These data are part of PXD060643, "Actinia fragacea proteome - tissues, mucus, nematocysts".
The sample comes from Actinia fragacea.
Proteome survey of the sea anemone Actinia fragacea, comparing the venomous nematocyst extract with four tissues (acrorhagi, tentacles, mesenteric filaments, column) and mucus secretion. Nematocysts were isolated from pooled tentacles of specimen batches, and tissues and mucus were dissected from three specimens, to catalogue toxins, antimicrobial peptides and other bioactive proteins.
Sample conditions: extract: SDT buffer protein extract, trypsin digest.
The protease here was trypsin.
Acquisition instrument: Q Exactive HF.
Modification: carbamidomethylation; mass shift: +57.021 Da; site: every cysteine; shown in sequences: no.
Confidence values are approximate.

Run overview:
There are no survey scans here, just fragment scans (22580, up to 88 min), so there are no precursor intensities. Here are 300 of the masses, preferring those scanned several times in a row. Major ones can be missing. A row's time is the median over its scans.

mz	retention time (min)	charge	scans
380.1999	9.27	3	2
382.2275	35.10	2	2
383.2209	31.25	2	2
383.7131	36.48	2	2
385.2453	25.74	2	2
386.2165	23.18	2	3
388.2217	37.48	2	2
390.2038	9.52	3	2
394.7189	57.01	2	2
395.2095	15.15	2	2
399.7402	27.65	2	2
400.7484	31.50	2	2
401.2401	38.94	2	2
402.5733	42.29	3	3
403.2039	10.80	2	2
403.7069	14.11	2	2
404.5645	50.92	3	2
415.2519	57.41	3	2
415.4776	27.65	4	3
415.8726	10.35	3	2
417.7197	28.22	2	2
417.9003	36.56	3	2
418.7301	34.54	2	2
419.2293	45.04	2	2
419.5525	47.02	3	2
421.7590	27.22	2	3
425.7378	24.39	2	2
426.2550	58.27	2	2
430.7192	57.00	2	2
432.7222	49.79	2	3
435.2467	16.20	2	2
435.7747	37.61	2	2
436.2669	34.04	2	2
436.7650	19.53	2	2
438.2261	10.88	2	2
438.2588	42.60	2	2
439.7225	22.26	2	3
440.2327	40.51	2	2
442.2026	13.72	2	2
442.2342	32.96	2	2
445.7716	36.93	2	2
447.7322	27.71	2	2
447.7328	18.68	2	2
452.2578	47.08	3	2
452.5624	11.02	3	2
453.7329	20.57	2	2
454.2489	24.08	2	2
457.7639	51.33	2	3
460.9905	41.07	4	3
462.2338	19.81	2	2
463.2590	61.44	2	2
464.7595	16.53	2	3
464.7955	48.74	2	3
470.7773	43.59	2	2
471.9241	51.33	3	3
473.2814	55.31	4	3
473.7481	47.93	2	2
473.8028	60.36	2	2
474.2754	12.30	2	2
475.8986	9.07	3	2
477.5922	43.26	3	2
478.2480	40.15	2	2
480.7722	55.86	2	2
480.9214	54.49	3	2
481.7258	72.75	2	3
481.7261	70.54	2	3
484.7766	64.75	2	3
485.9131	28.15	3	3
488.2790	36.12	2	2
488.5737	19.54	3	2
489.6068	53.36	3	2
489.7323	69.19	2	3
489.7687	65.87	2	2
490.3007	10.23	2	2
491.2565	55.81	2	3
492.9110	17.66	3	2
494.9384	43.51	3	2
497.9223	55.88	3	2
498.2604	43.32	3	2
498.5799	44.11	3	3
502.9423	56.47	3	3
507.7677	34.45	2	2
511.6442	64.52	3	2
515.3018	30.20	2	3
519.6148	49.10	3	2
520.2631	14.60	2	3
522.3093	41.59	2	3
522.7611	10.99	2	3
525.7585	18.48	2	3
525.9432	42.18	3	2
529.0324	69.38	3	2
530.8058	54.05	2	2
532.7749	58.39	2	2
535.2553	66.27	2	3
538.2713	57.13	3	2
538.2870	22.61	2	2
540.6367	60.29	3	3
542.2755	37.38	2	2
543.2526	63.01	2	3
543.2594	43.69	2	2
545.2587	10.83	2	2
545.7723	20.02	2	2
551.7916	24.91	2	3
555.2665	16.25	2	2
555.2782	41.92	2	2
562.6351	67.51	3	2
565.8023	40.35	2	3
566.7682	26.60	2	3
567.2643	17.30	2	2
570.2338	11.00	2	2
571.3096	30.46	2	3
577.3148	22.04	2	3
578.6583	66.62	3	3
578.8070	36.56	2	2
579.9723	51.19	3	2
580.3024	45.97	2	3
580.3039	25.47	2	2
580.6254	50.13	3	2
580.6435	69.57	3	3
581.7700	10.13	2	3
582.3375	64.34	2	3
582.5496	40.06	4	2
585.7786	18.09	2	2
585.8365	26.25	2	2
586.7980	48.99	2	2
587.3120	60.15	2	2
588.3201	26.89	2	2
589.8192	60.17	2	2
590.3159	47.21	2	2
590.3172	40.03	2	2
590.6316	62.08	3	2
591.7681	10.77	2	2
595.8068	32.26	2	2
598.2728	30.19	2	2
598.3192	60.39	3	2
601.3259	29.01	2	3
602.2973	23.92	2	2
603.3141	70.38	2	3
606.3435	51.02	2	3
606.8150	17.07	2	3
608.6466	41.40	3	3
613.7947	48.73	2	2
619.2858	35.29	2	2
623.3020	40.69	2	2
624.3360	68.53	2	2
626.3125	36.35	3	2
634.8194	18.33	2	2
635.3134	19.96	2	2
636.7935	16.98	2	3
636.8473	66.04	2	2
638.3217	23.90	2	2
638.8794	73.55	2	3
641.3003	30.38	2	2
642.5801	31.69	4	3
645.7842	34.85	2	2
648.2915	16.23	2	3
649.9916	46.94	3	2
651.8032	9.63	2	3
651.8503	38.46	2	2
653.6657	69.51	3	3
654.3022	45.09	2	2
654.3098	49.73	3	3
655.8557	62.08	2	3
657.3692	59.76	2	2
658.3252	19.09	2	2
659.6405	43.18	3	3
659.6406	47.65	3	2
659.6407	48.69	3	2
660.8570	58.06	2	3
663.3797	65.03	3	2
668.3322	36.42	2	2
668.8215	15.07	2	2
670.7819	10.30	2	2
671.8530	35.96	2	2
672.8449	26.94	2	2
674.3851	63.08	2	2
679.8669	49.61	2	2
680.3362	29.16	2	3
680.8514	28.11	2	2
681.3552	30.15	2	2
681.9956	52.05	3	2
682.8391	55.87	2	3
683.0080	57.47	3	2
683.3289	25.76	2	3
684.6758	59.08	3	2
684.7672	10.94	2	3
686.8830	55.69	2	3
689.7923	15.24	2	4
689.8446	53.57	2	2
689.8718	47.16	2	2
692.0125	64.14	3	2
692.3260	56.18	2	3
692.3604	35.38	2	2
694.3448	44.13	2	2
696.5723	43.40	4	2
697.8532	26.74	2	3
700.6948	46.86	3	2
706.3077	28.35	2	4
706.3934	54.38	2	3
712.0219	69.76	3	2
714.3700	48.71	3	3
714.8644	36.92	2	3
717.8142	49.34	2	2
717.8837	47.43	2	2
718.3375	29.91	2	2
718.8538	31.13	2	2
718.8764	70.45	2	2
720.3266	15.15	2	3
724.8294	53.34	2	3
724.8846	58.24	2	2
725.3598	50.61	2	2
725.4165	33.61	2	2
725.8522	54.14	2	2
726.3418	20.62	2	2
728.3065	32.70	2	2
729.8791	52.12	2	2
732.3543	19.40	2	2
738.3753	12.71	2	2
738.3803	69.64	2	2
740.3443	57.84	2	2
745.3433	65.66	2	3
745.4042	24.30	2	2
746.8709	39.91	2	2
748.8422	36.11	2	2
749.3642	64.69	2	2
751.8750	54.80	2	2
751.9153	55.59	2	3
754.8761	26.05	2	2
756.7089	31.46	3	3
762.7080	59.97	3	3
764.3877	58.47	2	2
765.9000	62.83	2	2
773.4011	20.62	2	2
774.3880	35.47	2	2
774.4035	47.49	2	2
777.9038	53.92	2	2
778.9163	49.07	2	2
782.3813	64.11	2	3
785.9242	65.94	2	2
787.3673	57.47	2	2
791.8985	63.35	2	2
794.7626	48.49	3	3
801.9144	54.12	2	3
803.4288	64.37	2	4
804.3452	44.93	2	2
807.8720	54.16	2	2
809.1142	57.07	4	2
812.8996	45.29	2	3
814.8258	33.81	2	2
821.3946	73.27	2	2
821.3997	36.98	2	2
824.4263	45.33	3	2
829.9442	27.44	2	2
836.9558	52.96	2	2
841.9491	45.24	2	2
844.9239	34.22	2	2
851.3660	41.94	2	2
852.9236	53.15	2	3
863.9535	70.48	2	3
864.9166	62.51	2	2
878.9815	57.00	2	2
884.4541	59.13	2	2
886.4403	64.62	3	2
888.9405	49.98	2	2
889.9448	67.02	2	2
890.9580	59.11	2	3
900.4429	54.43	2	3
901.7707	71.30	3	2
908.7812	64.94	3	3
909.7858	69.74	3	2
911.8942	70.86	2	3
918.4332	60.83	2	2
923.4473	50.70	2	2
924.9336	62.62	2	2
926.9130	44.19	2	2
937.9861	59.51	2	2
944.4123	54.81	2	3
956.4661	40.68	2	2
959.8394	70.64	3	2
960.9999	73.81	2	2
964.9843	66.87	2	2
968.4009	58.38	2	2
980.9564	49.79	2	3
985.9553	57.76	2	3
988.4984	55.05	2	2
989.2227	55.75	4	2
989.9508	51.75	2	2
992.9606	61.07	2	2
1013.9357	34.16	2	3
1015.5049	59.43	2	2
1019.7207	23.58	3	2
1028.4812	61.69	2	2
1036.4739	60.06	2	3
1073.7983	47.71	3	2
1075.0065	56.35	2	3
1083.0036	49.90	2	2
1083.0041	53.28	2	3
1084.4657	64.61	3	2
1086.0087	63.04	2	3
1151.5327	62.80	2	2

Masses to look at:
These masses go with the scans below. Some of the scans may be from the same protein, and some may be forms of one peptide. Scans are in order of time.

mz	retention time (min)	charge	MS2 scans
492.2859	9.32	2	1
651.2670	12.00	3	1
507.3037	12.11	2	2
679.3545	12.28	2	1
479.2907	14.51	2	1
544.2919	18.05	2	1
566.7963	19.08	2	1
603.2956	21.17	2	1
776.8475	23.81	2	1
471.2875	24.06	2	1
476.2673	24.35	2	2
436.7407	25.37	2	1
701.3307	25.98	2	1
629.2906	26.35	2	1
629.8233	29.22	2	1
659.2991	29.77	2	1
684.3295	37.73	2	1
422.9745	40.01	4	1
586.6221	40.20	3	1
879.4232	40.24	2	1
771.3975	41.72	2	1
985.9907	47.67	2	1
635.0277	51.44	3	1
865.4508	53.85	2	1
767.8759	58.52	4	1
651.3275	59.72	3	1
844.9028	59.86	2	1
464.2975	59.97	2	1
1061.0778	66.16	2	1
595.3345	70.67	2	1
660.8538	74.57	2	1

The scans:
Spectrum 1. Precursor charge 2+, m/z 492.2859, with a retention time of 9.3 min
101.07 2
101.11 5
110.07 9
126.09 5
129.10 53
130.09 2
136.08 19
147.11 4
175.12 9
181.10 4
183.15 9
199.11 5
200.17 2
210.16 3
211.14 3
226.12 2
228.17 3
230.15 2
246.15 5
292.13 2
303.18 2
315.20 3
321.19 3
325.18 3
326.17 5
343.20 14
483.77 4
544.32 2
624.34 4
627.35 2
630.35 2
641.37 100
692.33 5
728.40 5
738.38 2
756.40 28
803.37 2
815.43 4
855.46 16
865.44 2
Fragment assignments: 101.07 (Q immonium), 101.11 (a1), 175.12 (y1), 200.17 (a2), 210.16 (b2-H2O), 211.14 (b2-NH3), 226.12 (internal PQ), 228.17 (b2), 303.18 (y2), 315.20 (a3), 321.19 (y5^2), 325.18 (b3-H2O), 326.17 (b3-NH3), 343.20 (b3), 483.77 (p-NH3^2), 544.32 (y4), 624.34 (y5-NH3), 641.37 (y5), 738.38 (y6-H2O), 756.40 (y6), 855.46 (y7)
Sequence: KVDPQLQR [99%]

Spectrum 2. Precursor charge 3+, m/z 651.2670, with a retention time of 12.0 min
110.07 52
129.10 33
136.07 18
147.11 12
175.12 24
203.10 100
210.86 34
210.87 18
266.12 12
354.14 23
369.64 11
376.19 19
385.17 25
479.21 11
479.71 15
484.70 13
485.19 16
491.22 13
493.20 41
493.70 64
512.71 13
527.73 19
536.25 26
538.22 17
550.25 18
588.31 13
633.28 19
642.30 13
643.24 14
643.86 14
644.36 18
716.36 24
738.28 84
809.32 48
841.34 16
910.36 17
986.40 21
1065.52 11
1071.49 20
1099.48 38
Fragment assignments: 110.07 (H immonium), 175.12 (y1), 369.64 (y6^2), 376.19 (y3), 491.22 (y4), 512.71 (b10-H2O^2), 550.25 (b5-H2O), 738.28 (y6), 809.32 (y7), 841.34 (b8), 910.36 (y8)
Sequence: TPHMTSADNSTASCDNSR [90%]

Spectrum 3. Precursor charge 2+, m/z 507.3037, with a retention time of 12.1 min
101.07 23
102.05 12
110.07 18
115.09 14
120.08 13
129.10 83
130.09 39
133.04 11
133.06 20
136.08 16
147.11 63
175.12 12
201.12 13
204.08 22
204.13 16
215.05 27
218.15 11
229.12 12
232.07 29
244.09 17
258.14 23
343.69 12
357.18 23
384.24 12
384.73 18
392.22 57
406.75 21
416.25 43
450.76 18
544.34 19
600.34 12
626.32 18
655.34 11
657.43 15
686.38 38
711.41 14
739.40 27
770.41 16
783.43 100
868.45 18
Fragment assignments: 101.07 (Q immonium), 129.10 (y1-H2O), 130.09 (y1-NH3), 147.11 (y1), 201.12 (a2), 218.15 (y2), 229.12 (b2), 357.18 (b3), 384.24 (y7-H2O^2), 384.73 (y7-NH3^2), 416.25 (y4), 450.76 (y8^2), 544.34 (y5), 657.43 (y6)
Sequence: LDQLKPTAK [98%]

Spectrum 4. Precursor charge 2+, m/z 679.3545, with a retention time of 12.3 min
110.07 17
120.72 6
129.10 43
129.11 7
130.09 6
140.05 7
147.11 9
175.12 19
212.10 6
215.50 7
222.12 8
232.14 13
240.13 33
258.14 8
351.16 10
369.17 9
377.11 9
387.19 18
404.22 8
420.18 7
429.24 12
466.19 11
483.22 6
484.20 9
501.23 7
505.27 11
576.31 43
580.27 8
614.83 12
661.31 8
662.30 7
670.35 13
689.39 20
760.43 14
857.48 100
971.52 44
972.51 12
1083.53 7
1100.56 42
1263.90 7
Fragment assignments: 175.12 (y1), 212.10 (internal NP), 240.13 (b2-H2O), 258.14 (b2), 369.17 (b3-H2O), 387.19 (b3), 404.22 (y3), 429.24 (y8^2), 483.22 (b4-H2O), 484.20 (b4-NH3), 501.23 (b4), 505.27 (y4), 576.31 (y5), 580.27 (b5-H2O), 614.83 (y11^2), 670.35 (p-H2O^2), 689.39 (y6), 760.43 (y7), 857.48 (y8), 971.52 (y9), 1083.53 (y10-NH3), 1100.56 (y10)
Sequence: EKENPALATTQR [99%]

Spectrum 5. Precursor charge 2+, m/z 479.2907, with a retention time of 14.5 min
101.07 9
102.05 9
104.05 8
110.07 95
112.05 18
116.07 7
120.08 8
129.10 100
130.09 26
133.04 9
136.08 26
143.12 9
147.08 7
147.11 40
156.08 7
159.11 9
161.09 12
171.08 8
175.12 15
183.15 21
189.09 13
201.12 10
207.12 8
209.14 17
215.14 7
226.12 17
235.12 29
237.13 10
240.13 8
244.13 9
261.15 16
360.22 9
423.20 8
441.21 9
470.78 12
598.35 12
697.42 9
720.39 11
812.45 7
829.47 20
Fragment assignments: 102.05 (E immonium), 129.10 (y1-H2O), 130.09 (y1-NH3), 147.11 (y1), 244.13 (y2-NH3), 261.15 (y2), 360.22 (y3), 470.78 (p-NH3^2), 598.35 (b6), 697.42 (b7), 812.45 (y8-NH3), 829.47 (y8)
Sequence: KGELGIVNK [99%]

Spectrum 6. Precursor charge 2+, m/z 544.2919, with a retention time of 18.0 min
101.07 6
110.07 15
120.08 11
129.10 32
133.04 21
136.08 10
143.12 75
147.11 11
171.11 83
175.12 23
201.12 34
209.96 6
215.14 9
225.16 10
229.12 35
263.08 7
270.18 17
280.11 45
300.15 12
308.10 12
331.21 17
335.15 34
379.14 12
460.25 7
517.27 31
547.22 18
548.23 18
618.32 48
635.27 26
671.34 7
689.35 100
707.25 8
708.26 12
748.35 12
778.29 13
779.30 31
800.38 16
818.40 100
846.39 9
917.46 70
Fragment assignments: 143.12 (a2), 171.11 (b2), 175.12 (y1), 201.12 (internal VE-CO), 229.12 (internal VE), 270.18 (b3), 300.15 (internal VEA), 331.21 (y3), 460.25 (y4), 517.27 (y5), 618.32 (y6), 671.34 (y7-H2O), 689.35 (y7), 800.38 (y8-H2O), 818.40 (y8), 917.46 (y9)
Sequence: AVVEATGEGVR [99%]

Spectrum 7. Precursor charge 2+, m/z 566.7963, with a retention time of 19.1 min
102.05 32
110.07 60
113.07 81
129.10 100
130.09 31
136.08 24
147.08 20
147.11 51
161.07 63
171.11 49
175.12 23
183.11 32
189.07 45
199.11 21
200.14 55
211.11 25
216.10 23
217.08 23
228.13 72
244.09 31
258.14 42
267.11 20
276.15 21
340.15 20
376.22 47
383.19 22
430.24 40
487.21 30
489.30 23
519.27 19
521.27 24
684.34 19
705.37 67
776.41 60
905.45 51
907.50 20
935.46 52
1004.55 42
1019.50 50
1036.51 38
Fragment assignments: 102.05 (E immonium), 129.10 (y1-H2O), 130.09 (y1-NH3), 147.11 (y1), 200.14 (a2), 211.11 (b2-NH3), 228.13 (b2), 258.14 (y2-NH3), 340.15 (b3-NH3), 376.22 (y3), 489.30 (y4), 705.37 (y6), 776.41 (y7), 905.45 (y8), 1019.50 (y9)
Sequence: INEASELTQK [99%]

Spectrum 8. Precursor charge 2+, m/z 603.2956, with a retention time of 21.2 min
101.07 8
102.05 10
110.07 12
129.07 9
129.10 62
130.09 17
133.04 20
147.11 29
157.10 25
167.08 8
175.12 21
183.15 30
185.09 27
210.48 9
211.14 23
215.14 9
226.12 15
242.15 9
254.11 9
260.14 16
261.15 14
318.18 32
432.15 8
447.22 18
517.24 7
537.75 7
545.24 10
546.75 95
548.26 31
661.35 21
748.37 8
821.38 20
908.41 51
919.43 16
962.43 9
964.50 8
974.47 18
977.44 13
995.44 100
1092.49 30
Fragment assignments: 102.05 (E immonium), 129.10 (y1-H2O), 130.09 (y1-NH3), 133.04 (C(cam) immonium), 147.11 (y1), 157.10 (internal PS-CO), 167.08 (internal PS-H2O), 183.15 (a2), 185.09 (internal PS), 211.14 (b2), 215.14 (internal LT), 261.15 (y2), 318.18 (y3), 432.15 (internal PSSC), 447.22 (y4), 517.24 (a5), 537.75 (y10-H2O^2), 545.24 (b5), 546.75 (y10^2), 548.26 (y5), 661.35 (y6), 821.38 (y7), 908.41 (y8), 977.44 (y9-H2O), 995.44 (y9), 1092.49 (y10)
Sequence: LPSSCLTEGNK [99%]

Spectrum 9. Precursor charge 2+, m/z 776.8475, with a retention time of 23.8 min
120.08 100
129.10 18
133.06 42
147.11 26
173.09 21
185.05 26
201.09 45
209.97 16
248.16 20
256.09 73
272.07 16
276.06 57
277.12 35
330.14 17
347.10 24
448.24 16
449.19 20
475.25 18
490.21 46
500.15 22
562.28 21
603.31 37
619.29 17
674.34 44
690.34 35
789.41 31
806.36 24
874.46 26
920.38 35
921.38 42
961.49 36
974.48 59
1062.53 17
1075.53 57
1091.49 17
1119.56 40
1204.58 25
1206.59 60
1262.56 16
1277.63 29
Fragment assignments: 129.10 (y1-H2O), 147.11 (y1), 276.06 (b2), 347.10 (b3), 475.25 (y4), 603.31 (y6), 674.34 (y7), 874.46 (y9), 961.49 (y10), 1062.53 (y11), 1119.56 (y12), 1206.59 (y13), 1277.63 (y14)
Sequence: DCASGTSSLAGANDVK [99%]

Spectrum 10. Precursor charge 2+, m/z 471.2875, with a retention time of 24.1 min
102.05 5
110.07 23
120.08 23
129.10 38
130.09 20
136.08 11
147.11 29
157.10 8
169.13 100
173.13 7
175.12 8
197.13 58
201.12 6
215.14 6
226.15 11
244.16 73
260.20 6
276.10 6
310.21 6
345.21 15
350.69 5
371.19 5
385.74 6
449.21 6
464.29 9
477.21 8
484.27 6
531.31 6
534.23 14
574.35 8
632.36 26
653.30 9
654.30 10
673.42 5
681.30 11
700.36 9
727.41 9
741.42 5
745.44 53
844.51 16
Fragment assignments: 129.10 (y1-H2O), 130.09 (y1-NH3), 147.11 (y1), 169.13 (a2), 173.13 (internal VT-CO), 197.13 (b2), 201.12 (internal VT), 215.14 (internal IT), 226.15 (y2-H2O), 244.16 (y2), 310.21 (b3), 345.21 (y3), 531.31 (y5), 632.36 (y6), 745.44 (y7), 844.51 (y8)
Sequence: PVITSVTPK [99%]

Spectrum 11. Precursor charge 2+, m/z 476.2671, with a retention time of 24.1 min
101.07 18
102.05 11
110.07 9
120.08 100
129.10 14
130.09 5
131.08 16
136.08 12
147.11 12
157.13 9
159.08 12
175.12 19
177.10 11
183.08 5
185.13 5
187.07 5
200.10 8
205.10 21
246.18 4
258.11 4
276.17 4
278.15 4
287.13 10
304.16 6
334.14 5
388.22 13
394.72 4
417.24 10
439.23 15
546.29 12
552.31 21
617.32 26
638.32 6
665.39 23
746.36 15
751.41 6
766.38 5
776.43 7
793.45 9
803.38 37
Fragment assignments: 101.07 (Q immonium), 131.08 (a2), 136.08 (Y immonium), 159.08 (b2), 175.12 (y1), 276.17 (y2), 287.13 (b3), 388.22 (y6-H2O^2), 439.23 (y3), 552.31 (y4), 665.39 (y5), 776.43 (y6-NH3), 793.45 (y6)
Sequence: SAQLIYTR [99%]

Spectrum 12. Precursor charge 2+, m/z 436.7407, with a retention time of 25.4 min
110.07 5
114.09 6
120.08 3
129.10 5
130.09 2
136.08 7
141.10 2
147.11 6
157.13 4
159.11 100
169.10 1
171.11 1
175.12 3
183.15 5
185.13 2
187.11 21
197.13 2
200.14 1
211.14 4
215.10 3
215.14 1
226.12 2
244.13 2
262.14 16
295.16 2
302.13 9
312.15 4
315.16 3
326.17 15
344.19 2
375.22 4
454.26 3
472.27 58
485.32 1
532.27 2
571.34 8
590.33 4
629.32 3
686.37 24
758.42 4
Fragment assignments: 129.10 (y1-H2O), 130.09 (y1-NH3), 147.11 (y1), 159.11 (a2), 169.10 (b2-H2O), 183.15 (internal PL-CO), 187.11 (b2), 197.13 (internal VP), 211.14 (internal PL), 215.10 (internal VD), 244.13 (y2-H2O), 262.14 (y2), 302.13 (b3), 312.15 (internal DVP), 326.17 (internal PLD), 375.22 (y3), 454.26 (y4-H2O), 472.27 (y4), 571.34 (y5), 686.37 (y6)
Sequence: SVDVPLDK [99%]

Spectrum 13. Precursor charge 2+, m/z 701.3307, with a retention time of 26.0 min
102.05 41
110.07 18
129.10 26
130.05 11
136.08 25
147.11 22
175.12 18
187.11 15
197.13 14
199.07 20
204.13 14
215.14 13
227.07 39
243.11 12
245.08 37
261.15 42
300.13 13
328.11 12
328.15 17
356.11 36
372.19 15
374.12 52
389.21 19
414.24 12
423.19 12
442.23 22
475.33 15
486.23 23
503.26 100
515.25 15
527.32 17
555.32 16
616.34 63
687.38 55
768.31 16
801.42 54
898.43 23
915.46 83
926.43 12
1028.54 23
Fragment assignments: 102.05 (a1), 129.10 (y1-H2O), 147.11 (y1), 187.11 (y2-NH3), 204.13 (y2), 227.07 (b2-H2O), 243.11 (internal NQ), 245.08 (b2), 261.15 (y3), 300.13 (internal NNA), 356.11 (b3-H2O), 372.19 (y4-NH3), 374.12 (b3), 389.21 (y4), 486.23 (y5-NH3), 503.26 (y5), 616.34 (y6), 687.38 (y7), 768.31 (b7-H2O), 801.42 (y8), 898.43 (y9-NH3), 915.46 (y9), 1028.54 (y10)
Sequence: EDELNNAINQGGK [99%]

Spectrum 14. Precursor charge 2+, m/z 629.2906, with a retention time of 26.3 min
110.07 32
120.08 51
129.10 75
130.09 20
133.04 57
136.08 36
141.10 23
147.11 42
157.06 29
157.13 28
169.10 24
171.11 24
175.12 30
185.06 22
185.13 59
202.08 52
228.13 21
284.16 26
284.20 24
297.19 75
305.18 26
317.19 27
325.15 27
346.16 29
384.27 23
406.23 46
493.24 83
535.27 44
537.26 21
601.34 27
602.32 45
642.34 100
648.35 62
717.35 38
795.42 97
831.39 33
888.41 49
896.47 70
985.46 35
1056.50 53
Fragment assignments: 120.08 (F immonium), 129.10 (y1-H2O), 130.09 (y1-NH3), 133.04 (C(cam) immonium), 147.11 (y1), 185.06 (b2-NH3), 202.08 (b2), 305.18 (y3), 406.23 (y4), 535.27 (y5), 648.35 (y6), 795.42 (y7), 896.47 (y8), 1056.50 (y9)
Sequence: SNCTFLETSAK [99%]

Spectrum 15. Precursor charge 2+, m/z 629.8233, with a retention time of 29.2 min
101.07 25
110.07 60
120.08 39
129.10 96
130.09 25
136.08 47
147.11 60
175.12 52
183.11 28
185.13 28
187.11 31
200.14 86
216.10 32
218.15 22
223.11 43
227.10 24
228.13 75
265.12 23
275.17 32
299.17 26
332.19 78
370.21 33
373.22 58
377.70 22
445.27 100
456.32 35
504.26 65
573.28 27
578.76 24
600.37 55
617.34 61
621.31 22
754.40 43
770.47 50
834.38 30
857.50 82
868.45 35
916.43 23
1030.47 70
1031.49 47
Fragment assignments: 110.07 (H immonium), 136.08 (Y immonium), 175.12 (y1), 200.14 (a2), 228.13 (b2), 373.22 (y3), 377.70 (y6^2), 504.26 (y4), 573.28 (y9^2), 617.34 (y5), 621.31 (p-NH3^2), 754.40 (y6), 868.45 (y7)
Sequence: INYNHLMPTR [99%]

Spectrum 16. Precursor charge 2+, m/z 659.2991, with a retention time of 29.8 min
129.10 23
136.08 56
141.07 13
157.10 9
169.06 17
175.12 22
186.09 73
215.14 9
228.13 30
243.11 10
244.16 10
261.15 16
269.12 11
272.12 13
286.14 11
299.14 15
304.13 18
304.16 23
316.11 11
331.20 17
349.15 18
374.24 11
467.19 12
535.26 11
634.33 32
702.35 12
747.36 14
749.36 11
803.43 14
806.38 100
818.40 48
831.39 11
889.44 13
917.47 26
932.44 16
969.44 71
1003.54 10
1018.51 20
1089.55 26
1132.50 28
Fragment assignments: 136.08 (Y immonium), 169.06 (b2-NH3), 175.12 (y1), 186.09 (b2), 272.12 (internal GDV), 349.15 (b3), 535.26 (y4), 634.33 (y5), 749.36 (y6), 806.38 (y7), 969.44 (y8), 1132.50 (y9)
Sequence: ANYYGDVCTVR [99%]

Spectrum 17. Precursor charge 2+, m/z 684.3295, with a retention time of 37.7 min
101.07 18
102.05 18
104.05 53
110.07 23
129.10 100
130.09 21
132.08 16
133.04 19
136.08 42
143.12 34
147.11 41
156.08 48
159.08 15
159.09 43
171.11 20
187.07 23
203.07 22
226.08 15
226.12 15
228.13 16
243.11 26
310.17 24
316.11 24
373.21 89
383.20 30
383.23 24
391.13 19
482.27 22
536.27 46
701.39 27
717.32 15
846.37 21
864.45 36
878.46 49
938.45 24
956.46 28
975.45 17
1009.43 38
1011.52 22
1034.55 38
Fragment assignments: 101.07 (Q immonium), 102.05 (E immonium), 104.05 (M immonium), 129.10 (y1-H2O), 130.09 (y1-NH3), 136.08 (Y immonium), 147.11 (y1), 203.07 (b2), 373.21 (y3), 391.13 (b4), 536.27 (y4), 878.46 (y7), 1034.55 (y9)
Sequence: SDMGVTQIYPEK [99%]

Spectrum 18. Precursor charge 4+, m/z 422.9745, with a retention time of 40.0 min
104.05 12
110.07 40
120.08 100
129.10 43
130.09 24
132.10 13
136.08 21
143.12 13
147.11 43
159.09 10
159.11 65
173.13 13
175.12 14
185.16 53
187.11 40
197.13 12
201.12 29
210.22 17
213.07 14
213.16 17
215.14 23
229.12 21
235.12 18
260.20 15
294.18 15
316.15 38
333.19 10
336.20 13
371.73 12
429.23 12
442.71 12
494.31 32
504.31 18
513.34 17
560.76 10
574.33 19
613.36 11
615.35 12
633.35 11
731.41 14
Fragment assignments: 110.07 (H immonium), 120.08 (F immonium), 129.10 (y1-H2O), 130.09 (y1-NH3), 147.11 (y1), 159.11 (a2), 187.11 (b2), 201.12 (internal VE-CO), 229.12 (internal VE), 235.12 (internal HP), 260.20 (y2), 316.15 (b3), 429.23 (b4), 494.31 (y4)
Sequence: SVELPGDFNVHPHLK [90%]

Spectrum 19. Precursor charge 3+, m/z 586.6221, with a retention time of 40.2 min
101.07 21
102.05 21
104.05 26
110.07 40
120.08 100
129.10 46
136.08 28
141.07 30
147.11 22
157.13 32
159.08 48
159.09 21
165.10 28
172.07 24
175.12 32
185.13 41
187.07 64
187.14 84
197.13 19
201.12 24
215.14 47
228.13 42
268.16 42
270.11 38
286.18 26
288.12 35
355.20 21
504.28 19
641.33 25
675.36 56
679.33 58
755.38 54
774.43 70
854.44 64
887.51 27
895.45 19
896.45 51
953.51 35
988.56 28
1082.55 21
Fragment assignments: 102.05 (E immonium), 104.05 (M immonium), 110.07 (H immonium), 159.08 (a2), 175.12 (y1), 187.07 (b2), 270.11 (b3-H2O), 288.12 (b3), 504.28 (y4), 641.33 (y5), 679.33 (y12^2), 755.38 (y6), 854.44 (y7), 953.51 (y8), 1082.55 (y9)
Sequence: GETLGSMEVVNHELSR [99%]
Probable co-eluting peptide: LATLVLENATK (2+, m/z 586.85): 147.11 (y1), 185.13 (b2), 286.18 (b3), 675.36 (y6), 774.43 (y7), 887.51 (y8), 988.56 (y9)

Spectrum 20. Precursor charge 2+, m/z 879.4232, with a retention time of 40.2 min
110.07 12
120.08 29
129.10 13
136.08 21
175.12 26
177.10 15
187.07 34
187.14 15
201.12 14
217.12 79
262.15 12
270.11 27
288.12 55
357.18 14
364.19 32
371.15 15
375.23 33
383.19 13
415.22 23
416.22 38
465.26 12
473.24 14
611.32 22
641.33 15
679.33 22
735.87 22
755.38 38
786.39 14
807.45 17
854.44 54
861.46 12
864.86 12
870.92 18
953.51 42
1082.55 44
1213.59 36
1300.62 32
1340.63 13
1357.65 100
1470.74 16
Same neutral mass as scan 19, at another charge and at about the same time. Shared peaks include that scan's b3, y1, y5, y6, y7, y8, y9 and y12^2.
Fragment assignments: 110.07 (H immonium), 175.12 (y1), 187.07 (b2), 201.12 (internal LS), 262.15 (y2), 270.11 (b3-H2O), 288.12 (b3), 375.23 (y3), 383.19 (b4-H2O), 641.33 (y5), 679.33 (y12^2), 735.87 (y13^2), 755.38 (y6), 786.39 (y14^2), 854.44 (y7), 870.92 (p-NH3^2), 953.51 (y8), 1082.55 (y9), 1213.59 (y10), 1300.62 (y11), 1340.63 (y12-NH3), 1357.65 (y12), 1470.74 (y13)
Sequence: GETLGSMEVVNHELSR [90%]

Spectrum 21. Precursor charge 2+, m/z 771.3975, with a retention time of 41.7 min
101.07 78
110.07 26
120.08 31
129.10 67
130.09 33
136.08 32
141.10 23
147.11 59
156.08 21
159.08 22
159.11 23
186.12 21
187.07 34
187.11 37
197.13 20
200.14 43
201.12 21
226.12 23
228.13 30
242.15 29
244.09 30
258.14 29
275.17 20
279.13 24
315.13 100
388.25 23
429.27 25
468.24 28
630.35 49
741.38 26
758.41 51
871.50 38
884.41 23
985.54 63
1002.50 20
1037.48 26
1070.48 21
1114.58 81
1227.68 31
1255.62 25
Fragment assignments: 101.07 (Q immonium), 129.10 (y1-H2O), 130.09 (y1-NH3), 147.11 (y1), 159.08 (a2), 187.07 (b2), 200.14 (internal NL-CO), 228.13 (internal NL), 242.15 (internal QL), 244.09 (internal DQ), 258.14 (y2-NH3), 275.17 (y2), 315.13 (b3), 388.25 (y3), 630.35 (y5), 741.38 (y6-NH3), 758.41 (y6), 871.50 (y7), 985.54 (y8), 1114.58 (y9)
Sequence: ADQLENLQNQLQK [99%]

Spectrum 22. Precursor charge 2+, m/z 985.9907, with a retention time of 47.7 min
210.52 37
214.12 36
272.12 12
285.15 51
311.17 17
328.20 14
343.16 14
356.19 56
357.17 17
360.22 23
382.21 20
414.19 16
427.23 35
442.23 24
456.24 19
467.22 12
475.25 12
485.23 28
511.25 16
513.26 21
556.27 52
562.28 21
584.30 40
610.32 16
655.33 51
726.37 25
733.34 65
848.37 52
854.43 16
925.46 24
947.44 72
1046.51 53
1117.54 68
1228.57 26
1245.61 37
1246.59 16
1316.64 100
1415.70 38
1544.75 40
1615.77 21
Fragment assignments: 214.12 (b3), 272.12 (internal AAE), 285.15 (b4), 328.20 (a5), 343.16 (internal AAAE), 356.19 (b5), 360.22 (y4), 427.23 (b6), 475.25 (y5), 556.27 (b7), 562.28 (y6), 655.33 (b8), 726.37 (b9), 733.34 (y8), 848.37 (y9), 854.43 (b10), 925.46 (b11), 947.44 (y10), 1046.51 (y11), 1117.54 (y12), 1228.57 (y13-NH3), 1245.61 (y13), 1316.64 (y14), 1415.70 (y15), 1544.75 (y16), 1615.77 (y17)
Sequence: AAAAAAEVAQAVVDGNSDAAAK [99%]

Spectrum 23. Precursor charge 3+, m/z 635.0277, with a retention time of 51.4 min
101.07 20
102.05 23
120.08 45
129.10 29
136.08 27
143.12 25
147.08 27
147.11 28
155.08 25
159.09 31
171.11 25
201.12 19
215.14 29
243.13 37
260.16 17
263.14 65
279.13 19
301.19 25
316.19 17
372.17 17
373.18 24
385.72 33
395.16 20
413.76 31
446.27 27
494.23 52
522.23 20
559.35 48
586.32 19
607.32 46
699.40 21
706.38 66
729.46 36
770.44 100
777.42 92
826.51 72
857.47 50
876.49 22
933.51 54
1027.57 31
Fragment assignments: 102.05 (E immonium), 129.10 (y1-H2O), 143.12 (internal VA-CO), 147.11 (y1), 171.11 (internal VA), 201.12 (y2-NH3), 215.14 (internal EL-CO), 243.13 (internal EL), 385.72 (y7^2), 395.16 (b4), 494.23 (b5), 607.32 (b6), 706.38 (b7), 770.44 (y7), 777.42 (b8), 857.47 (y8), 876.49 (b9), 933.51 (b10), 1027.57 (y10)
Sequence: AADHVIVAVGLSPNVELAK [99%]

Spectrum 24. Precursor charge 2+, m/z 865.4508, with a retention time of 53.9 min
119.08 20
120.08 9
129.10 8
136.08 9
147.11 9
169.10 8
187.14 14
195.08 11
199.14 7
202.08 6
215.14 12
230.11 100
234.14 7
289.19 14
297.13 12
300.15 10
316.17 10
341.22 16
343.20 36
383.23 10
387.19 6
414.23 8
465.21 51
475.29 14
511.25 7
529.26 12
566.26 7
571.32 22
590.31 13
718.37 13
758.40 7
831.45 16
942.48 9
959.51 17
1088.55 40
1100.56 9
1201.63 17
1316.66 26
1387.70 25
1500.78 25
Fragment assignments: no ion series assigned
Sequence: no confident match

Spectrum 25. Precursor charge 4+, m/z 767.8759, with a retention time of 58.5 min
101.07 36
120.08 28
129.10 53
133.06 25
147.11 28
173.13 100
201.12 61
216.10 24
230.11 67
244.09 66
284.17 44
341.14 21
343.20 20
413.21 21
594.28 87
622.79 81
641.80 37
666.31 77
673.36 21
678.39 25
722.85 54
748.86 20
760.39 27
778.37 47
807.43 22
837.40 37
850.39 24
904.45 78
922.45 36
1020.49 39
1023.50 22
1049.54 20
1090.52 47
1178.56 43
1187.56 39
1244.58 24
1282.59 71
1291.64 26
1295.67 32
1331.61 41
Fragment assignments: 101.07 (Q immonium), 120.08 (F immonium), 129.10 (y1-H2O), 147.11 (y1), 173.13 (a2), 201.12 (b2), 230.11 (internal TQ), 244.09 (internal GEG), 284.17 (y2), 341.14 (internal GPGE), 343.20 (internal LTQ), 413.21 (y3), 594.28 (y11^2), 622.79 (y12^2), 641.80 (b12^2), 666.31 (y13^2), 673.36 (y5), 678.39 (b6), 722.85 (y14^2), 748.86 (b14^2), 760.39 (y6), 778.37 (y15-NH3^2), 807.43 (b7), 837.40 (y16^2), 904.45 (y8), 922.45 (b8), 1023.50 (b9), 1090.52 (y10), 1187.56 (y11), 1244.58 (y12), 1282.59 (b12), 1331.61 (y13)
Sequence: SLINHIEDTGSDLTQLSGPGEGSSFIEHK [99%]

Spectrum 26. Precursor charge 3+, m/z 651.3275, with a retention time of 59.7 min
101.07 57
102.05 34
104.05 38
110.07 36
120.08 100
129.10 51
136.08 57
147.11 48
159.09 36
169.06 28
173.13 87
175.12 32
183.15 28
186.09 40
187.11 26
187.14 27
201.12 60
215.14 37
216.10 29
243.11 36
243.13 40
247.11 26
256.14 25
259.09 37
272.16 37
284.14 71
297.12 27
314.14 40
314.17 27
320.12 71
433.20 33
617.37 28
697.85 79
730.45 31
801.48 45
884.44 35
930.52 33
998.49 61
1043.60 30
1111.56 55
Fragment assignments: 101.07 (Q immonium), 102.05 (E immonium), 104.05 (M immonium), 110.07 (H immonium), 129.10 (y1-H2O), 147.11 (y1), 159.09 (W immonium), 169.06 (b2-NH3), 186.09 (b2), 201.12 (y2-NH3), 297.12 (b3-NH3), 314.14 (b3), 697.85 (y12^2), 884.44 (y8), 998.49 (y9), 1111.56 (y10)
Sequence: ANQMLPWLNSAEEHLAK [90%]

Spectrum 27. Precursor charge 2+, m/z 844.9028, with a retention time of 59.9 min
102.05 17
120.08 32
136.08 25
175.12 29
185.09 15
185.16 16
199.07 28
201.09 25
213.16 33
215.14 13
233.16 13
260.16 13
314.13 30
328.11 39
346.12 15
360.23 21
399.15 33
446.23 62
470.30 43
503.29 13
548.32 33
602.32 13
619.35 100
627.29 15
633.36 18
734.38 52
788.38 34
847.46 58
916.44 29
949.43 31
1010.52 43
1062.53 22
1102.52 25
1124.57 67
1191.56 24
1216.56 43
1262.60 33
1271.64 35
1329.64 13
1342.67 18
Fragment assignments: 102.05 (E immonium), 175.12 (y1), 185.09 (b2), 314.13 (b3), 503.29 (y4), 627.29 (b6), 949.43 (y8), 1062.53 (y9), 1191.56 (y10), 1262.60 (y11)
Sequence: SPELAEIMEADQLSR [90%]

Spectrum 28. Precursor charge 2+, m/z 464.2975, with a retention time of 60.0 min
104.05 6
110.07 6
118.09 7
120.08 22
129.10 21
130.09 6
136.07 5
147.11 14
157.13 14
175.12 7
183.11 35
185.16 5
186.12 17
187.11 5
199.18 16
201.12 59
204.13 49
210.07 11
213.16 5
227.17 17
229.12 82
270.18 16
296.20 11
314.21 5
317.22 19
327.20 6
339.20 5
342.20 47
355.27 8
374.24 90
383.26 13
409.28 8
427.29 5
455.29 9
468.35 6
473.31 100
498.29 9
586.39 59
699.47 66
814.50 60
Fragment assignments: 129.10 (y1-H2O), 130.09 (y1-NH3), 147.11 (y1), 185.16 (internal LV-CO), 186.12 (y2-H2O), 187.11 (y2-NH3), 199.18 (internal LL-CO), 201.12 (a2), 204.13 (y2), 213.16 (internal LV), 227.17 (internal LL), 229.12 (b2), 270.18 (internal LVG), 314.21 (a3), 317.22 (y3), 327.20 (internal VGLG), 342.20 (b3), 374.24 (y4), 383.26 (internal LLVG), 473.31 (y5), 586.39 (y6), 699.47 (y7), 814.50 (y8)
Sequence: LDLLVGLGK [99%]

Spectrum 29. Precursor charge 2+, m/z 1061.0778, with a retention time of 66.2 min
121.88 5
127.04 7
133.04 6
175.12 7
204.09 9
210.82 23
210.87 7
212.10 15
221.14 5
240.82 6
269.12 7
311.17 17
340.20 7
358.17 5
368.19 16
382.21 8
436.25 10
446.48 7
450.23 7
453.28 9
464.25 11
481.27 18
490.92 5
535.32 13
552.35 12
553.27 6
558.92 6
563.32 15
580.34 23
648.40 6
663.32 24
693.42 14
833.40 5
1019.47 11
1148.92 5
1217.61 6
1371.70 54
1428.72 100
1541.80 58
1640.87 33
Fragment assignments: 133.04 (C(cam) immonium), 175.12 (y1), 212.10 (internal PN), 269.12 (internal GPN), 311.17 (internal PNV), 368.19 (internal GPNV), 382.21 (b4), 453.28 (a5), 464.25 (b5-NH3), 481.27 (b5), 552.35 (a6), 563.32 (b6-NH3), 580.34 (b6), 663.32 (y6), 693.42 (b7), 1217.61 (y11), 1371.70 (y13), 1428.72 (y14), 1541.80 (y15), 1640.87 (y16)
Sequence: IGPNVVIGPGVVIQDGACLSR [90%]

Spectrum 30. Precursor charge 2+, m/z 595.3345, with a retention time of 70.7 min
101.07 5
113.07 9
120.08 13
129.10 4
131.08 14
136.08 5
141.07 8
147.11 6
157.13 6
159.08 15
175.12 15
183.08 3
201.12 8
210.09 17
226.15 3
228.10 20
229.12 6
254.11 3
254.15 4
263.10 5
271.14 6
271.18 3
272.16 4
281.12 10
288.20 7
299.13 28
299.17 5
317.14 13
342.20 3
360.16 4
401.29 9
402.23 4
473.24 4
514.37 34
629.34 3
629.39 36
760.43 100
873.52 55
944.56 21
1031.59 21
Fragment assignments: 131.08 (a2), 141.07 (b2-H2O), 159.08 (b2), 175.12 (y1), 201.12 (internal DL-CO), 228.10 (b3-H2O), 229.12 (internal DL), 254.15 (internal SAI-H2O), 271.18 (y2-NH3), 272.16 (internal SAI), 288.20 (y2), 299.13 (b4-H2O), 317.14 (b4), 342.20 (internal DLL), 360.16 (internal IMD), 401.29 (y3), 473.24 (internal IMDL), 514.37 (y4), 629.39 (y5), 760.43 (y6), 873.52 (y7), 944.56 (y8), 1031.59 (y9)
Sequence: GTSAIMDLLLR [99%]

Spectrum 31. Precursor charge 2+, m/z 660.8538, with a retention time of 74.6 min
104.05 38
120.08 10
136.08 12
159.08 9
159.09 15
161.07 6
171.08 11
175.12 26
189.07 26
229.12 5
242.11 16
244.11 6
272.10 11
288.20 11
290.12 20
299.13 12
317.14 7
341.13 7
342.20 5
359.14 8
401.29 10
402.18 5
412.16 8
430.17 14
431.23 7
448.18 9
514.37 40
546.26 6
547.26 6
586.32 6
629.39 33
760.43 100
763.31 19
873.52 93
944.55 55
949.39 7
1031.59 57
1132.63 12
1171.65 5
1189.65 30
Against scan 30, this peptide measures about 131.04 Da heavier. The peaks in common include scan 30's y2, y3, y4, y5, y6, y7, y8 and y9. Shifted by that mass: scan 30's b2 to 290.12 (b3 here), b4 to 448.18 (b5 here).
Fragment assignments: 104.05 (M immonium), 159.08 (internal GT), 161.07 (a2), 175.12 (y1), 189.07 (b2), 229.12 (internal DL), 272.10 (b3-H2O), 288.20 (y2), 290.12 (b3), 317.14 (internal GTSA), 342.20 (internal DLL), 359.14 (b4-H2O), 401.29 (y3), 430.17 (b5-H2O), 448.18 (b5), 514.37 (y4), 586.32 (y11-H2O^2), 629.39 (y5), 760.43 (y6), 873.52 (y7), 944.55 (y8), 1031.59 (y9), 1132.63 (y10), 1171.65 (y11-H2O), 1189.65 (y11)
Sequence: MGTSAIMDLLLR [99%]

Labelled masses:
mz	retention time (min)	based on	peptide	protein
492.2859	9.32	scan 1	KVDPQLQR	Nesprin-1-like (A0A6P8J3K3)
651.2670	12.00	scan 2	TPHMTSADNSTASCDNSR	Serine/threonine-protein phosphatase 6 regulatory subunit 3-like (A0A6P8IGW5)
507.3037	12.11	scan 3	LDQLKPTAK	Nesprin-1-like (A0A6P8J3K3)
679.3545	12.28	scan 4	EKENPALATTQR	Nesprin-1-like (A0A6P8J3K3)
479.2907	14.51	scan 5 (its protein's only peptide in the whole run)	KGELGIVNK	3'(2'),5'-bisphosphate nucleotidase 1 (A0A6P8HZ38) (rests on one peptide)
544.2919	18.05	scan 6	AVVEATGEGVR	Apoptosis-inducing factor 1, mitochondrial-like (A0A6P8I7A9)
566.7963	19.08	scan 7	INEASELTQK	Cilia- and flagella-associated protein 58-like (A0A6P8J4W9)
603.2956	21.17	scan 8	LPSSCLTEGNK	Sushi, von Willebrand factor type A, EGF and pentraxin domain-containing protein 1-like (A0A6P8IUS3)
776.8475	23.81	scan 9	DCASGTSSLAGANDVK	Sushi, von Willebrand factor type A, EGF and pentraxin domain-containing protein 1-like (A0A6P8IUS3)
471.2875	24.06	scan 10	PVITSVTPK	Sushi, von Willebrand factor type A, EGF and pentraxin domain-containing protein 1-like (A0A6P8IUS3)
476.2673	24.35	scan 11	SAQLIYTR	40S ribosomal protein S25 (A0A6P8INN0)
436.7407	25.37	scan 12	SVDVPLDK	60S ribosomal protein L27 (A0A6P8IGQ3)
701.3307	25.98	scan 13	EDELNNAINQGGK	Nesprin-1-like (A0A6P8J3K3)
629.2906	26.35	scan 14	SNCTFLETSAK	small monomeric GTPase (A0A6P8HVN5)
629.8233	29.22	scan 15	INYNHLMPTR	60S ribosomal protein L27 (A0A6P8IGQ3)
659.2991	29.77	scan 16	ANYYGDVCTVR	Sushi, von Willebrand factor type A, EGF and pentraxin domain-containing protein 1-like (A0A6P8IUS3)
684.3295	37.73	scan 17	SDMGVTQIYPEK	Apoptosis-inducing factor 1, mitochondrial-like (A0A6P8I7A9)
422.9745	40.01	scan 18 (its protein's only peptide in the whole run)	SVELPGDFNVHPHLK	Probable 2-oxoglutarate dehydrogenase E1 component DHKTD1, mitochondrial (A0A6P8H766) (rests on one peptide)
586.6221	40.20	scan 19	GETLGSMEVVNHELSR	Protein DEK-like (A0A6P8ITV5)
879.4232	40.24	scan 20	GETLGSMEVVNHELSR	Protein DEK-like (A0A6P8ITV5)
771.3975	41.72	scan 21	ADQLENLQNQLQK	Nesprin-1-like (A0A6P8J3K3)
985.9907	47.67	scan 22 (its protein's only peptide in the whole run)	AAAAAAEVAQAVVDGNSDAAAK	Uncharacterized protein LOC116305141 (A0A1D8RAC7) (rests on one peptide)
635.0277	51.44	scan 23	AADHVIVAVGLSPNVELAK	Apoptosis-inducing factor 1, mitochondrial-like (A0A6P8I7A9)
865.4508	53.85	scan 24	no label	-
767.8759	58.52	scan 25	SLINHIEDTGSDLTQLSGPGEGSSFIEHK	Nesprin-1-like (A0A6P8J3K3)
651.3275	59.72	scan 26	ANQMLPWLNSAEEHLAK	Nesprin-1-like (A0A6P8J3K3)
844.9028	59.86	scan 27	SPELAEIMEADQLSR	Upstream activation factor subunit spp27-like (A0A6P8IQ06)
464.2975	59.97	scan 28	LDLLVGLGK	Nesprin-1-like (A0A6P8J3K3)
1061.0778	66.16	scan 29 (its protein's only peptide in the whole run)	IGPNVVIGPGVVIQDGACLSR	mannose-1-phosphate guanylyltransferase (A0A6P8I3R2) (rests on one peptide)
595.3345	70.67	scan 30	GTSAIMDLLLR	Serine/threonine-protein phosphatase 6 regulatory subunit 3-like (A0A6P8IGW5)
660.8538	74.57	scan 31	MGTSAIMDLLLR	Serine/threonine-protein phosphatase 6 regulatory subunit 3-like (A0A6P8IGW5)

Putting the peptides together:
- Scans 1, 3, 4, 13, 21, 25, 26 and 28: 8 peptides of Nesprin-1-like (LOC116308019, A0A6P8J3K3, Actinia tenebrosa). These scans cover residues 1148-1155, 1379-1390, 1692-1708, 2048-2056, 6576-6584, 10312-10324, 10639-10651 and 11461-11489 of its 13081 residues.
- Scans 2, 30 and 31: 3 peptides of Serine/threonine-protein phosphatase 6 regulatory subunit 3-like (LOC116301048, A0A6P8IGW5, Actinia tenebrosa). These scans cover residues 157-168 and 909-926 of its 994 residues.
- Scans 6, 17 and 23: 3 peptides of Apoptosis-inducing factor 1, mitochondrial-like (LOC116299883, A0A6P8I7A9, Actinia tenebrosa). These scans cover residues 342-353, 406-424 and 535-545 of its 634 residues.
- Scans 8, 9, 10 and 16: 4 peptides of Sushi, von Willebrand factor type A, EGF and pentraxin domain-containing protein 1-like (LOC116304347, A0A6P8IUS3, Actinia tenebrosa). These scans cover residues 302-312, 359-369, 693-708 and 769-777 of its 884 residues.
- Scans 12 and 15: 2 peptides of 60S ribosomal protein L27 (LOC116301138, A0A6P8IGQ3, Actinia tenebrosa). These scans cover residues 75-84 and 86-93 of its 136 residues.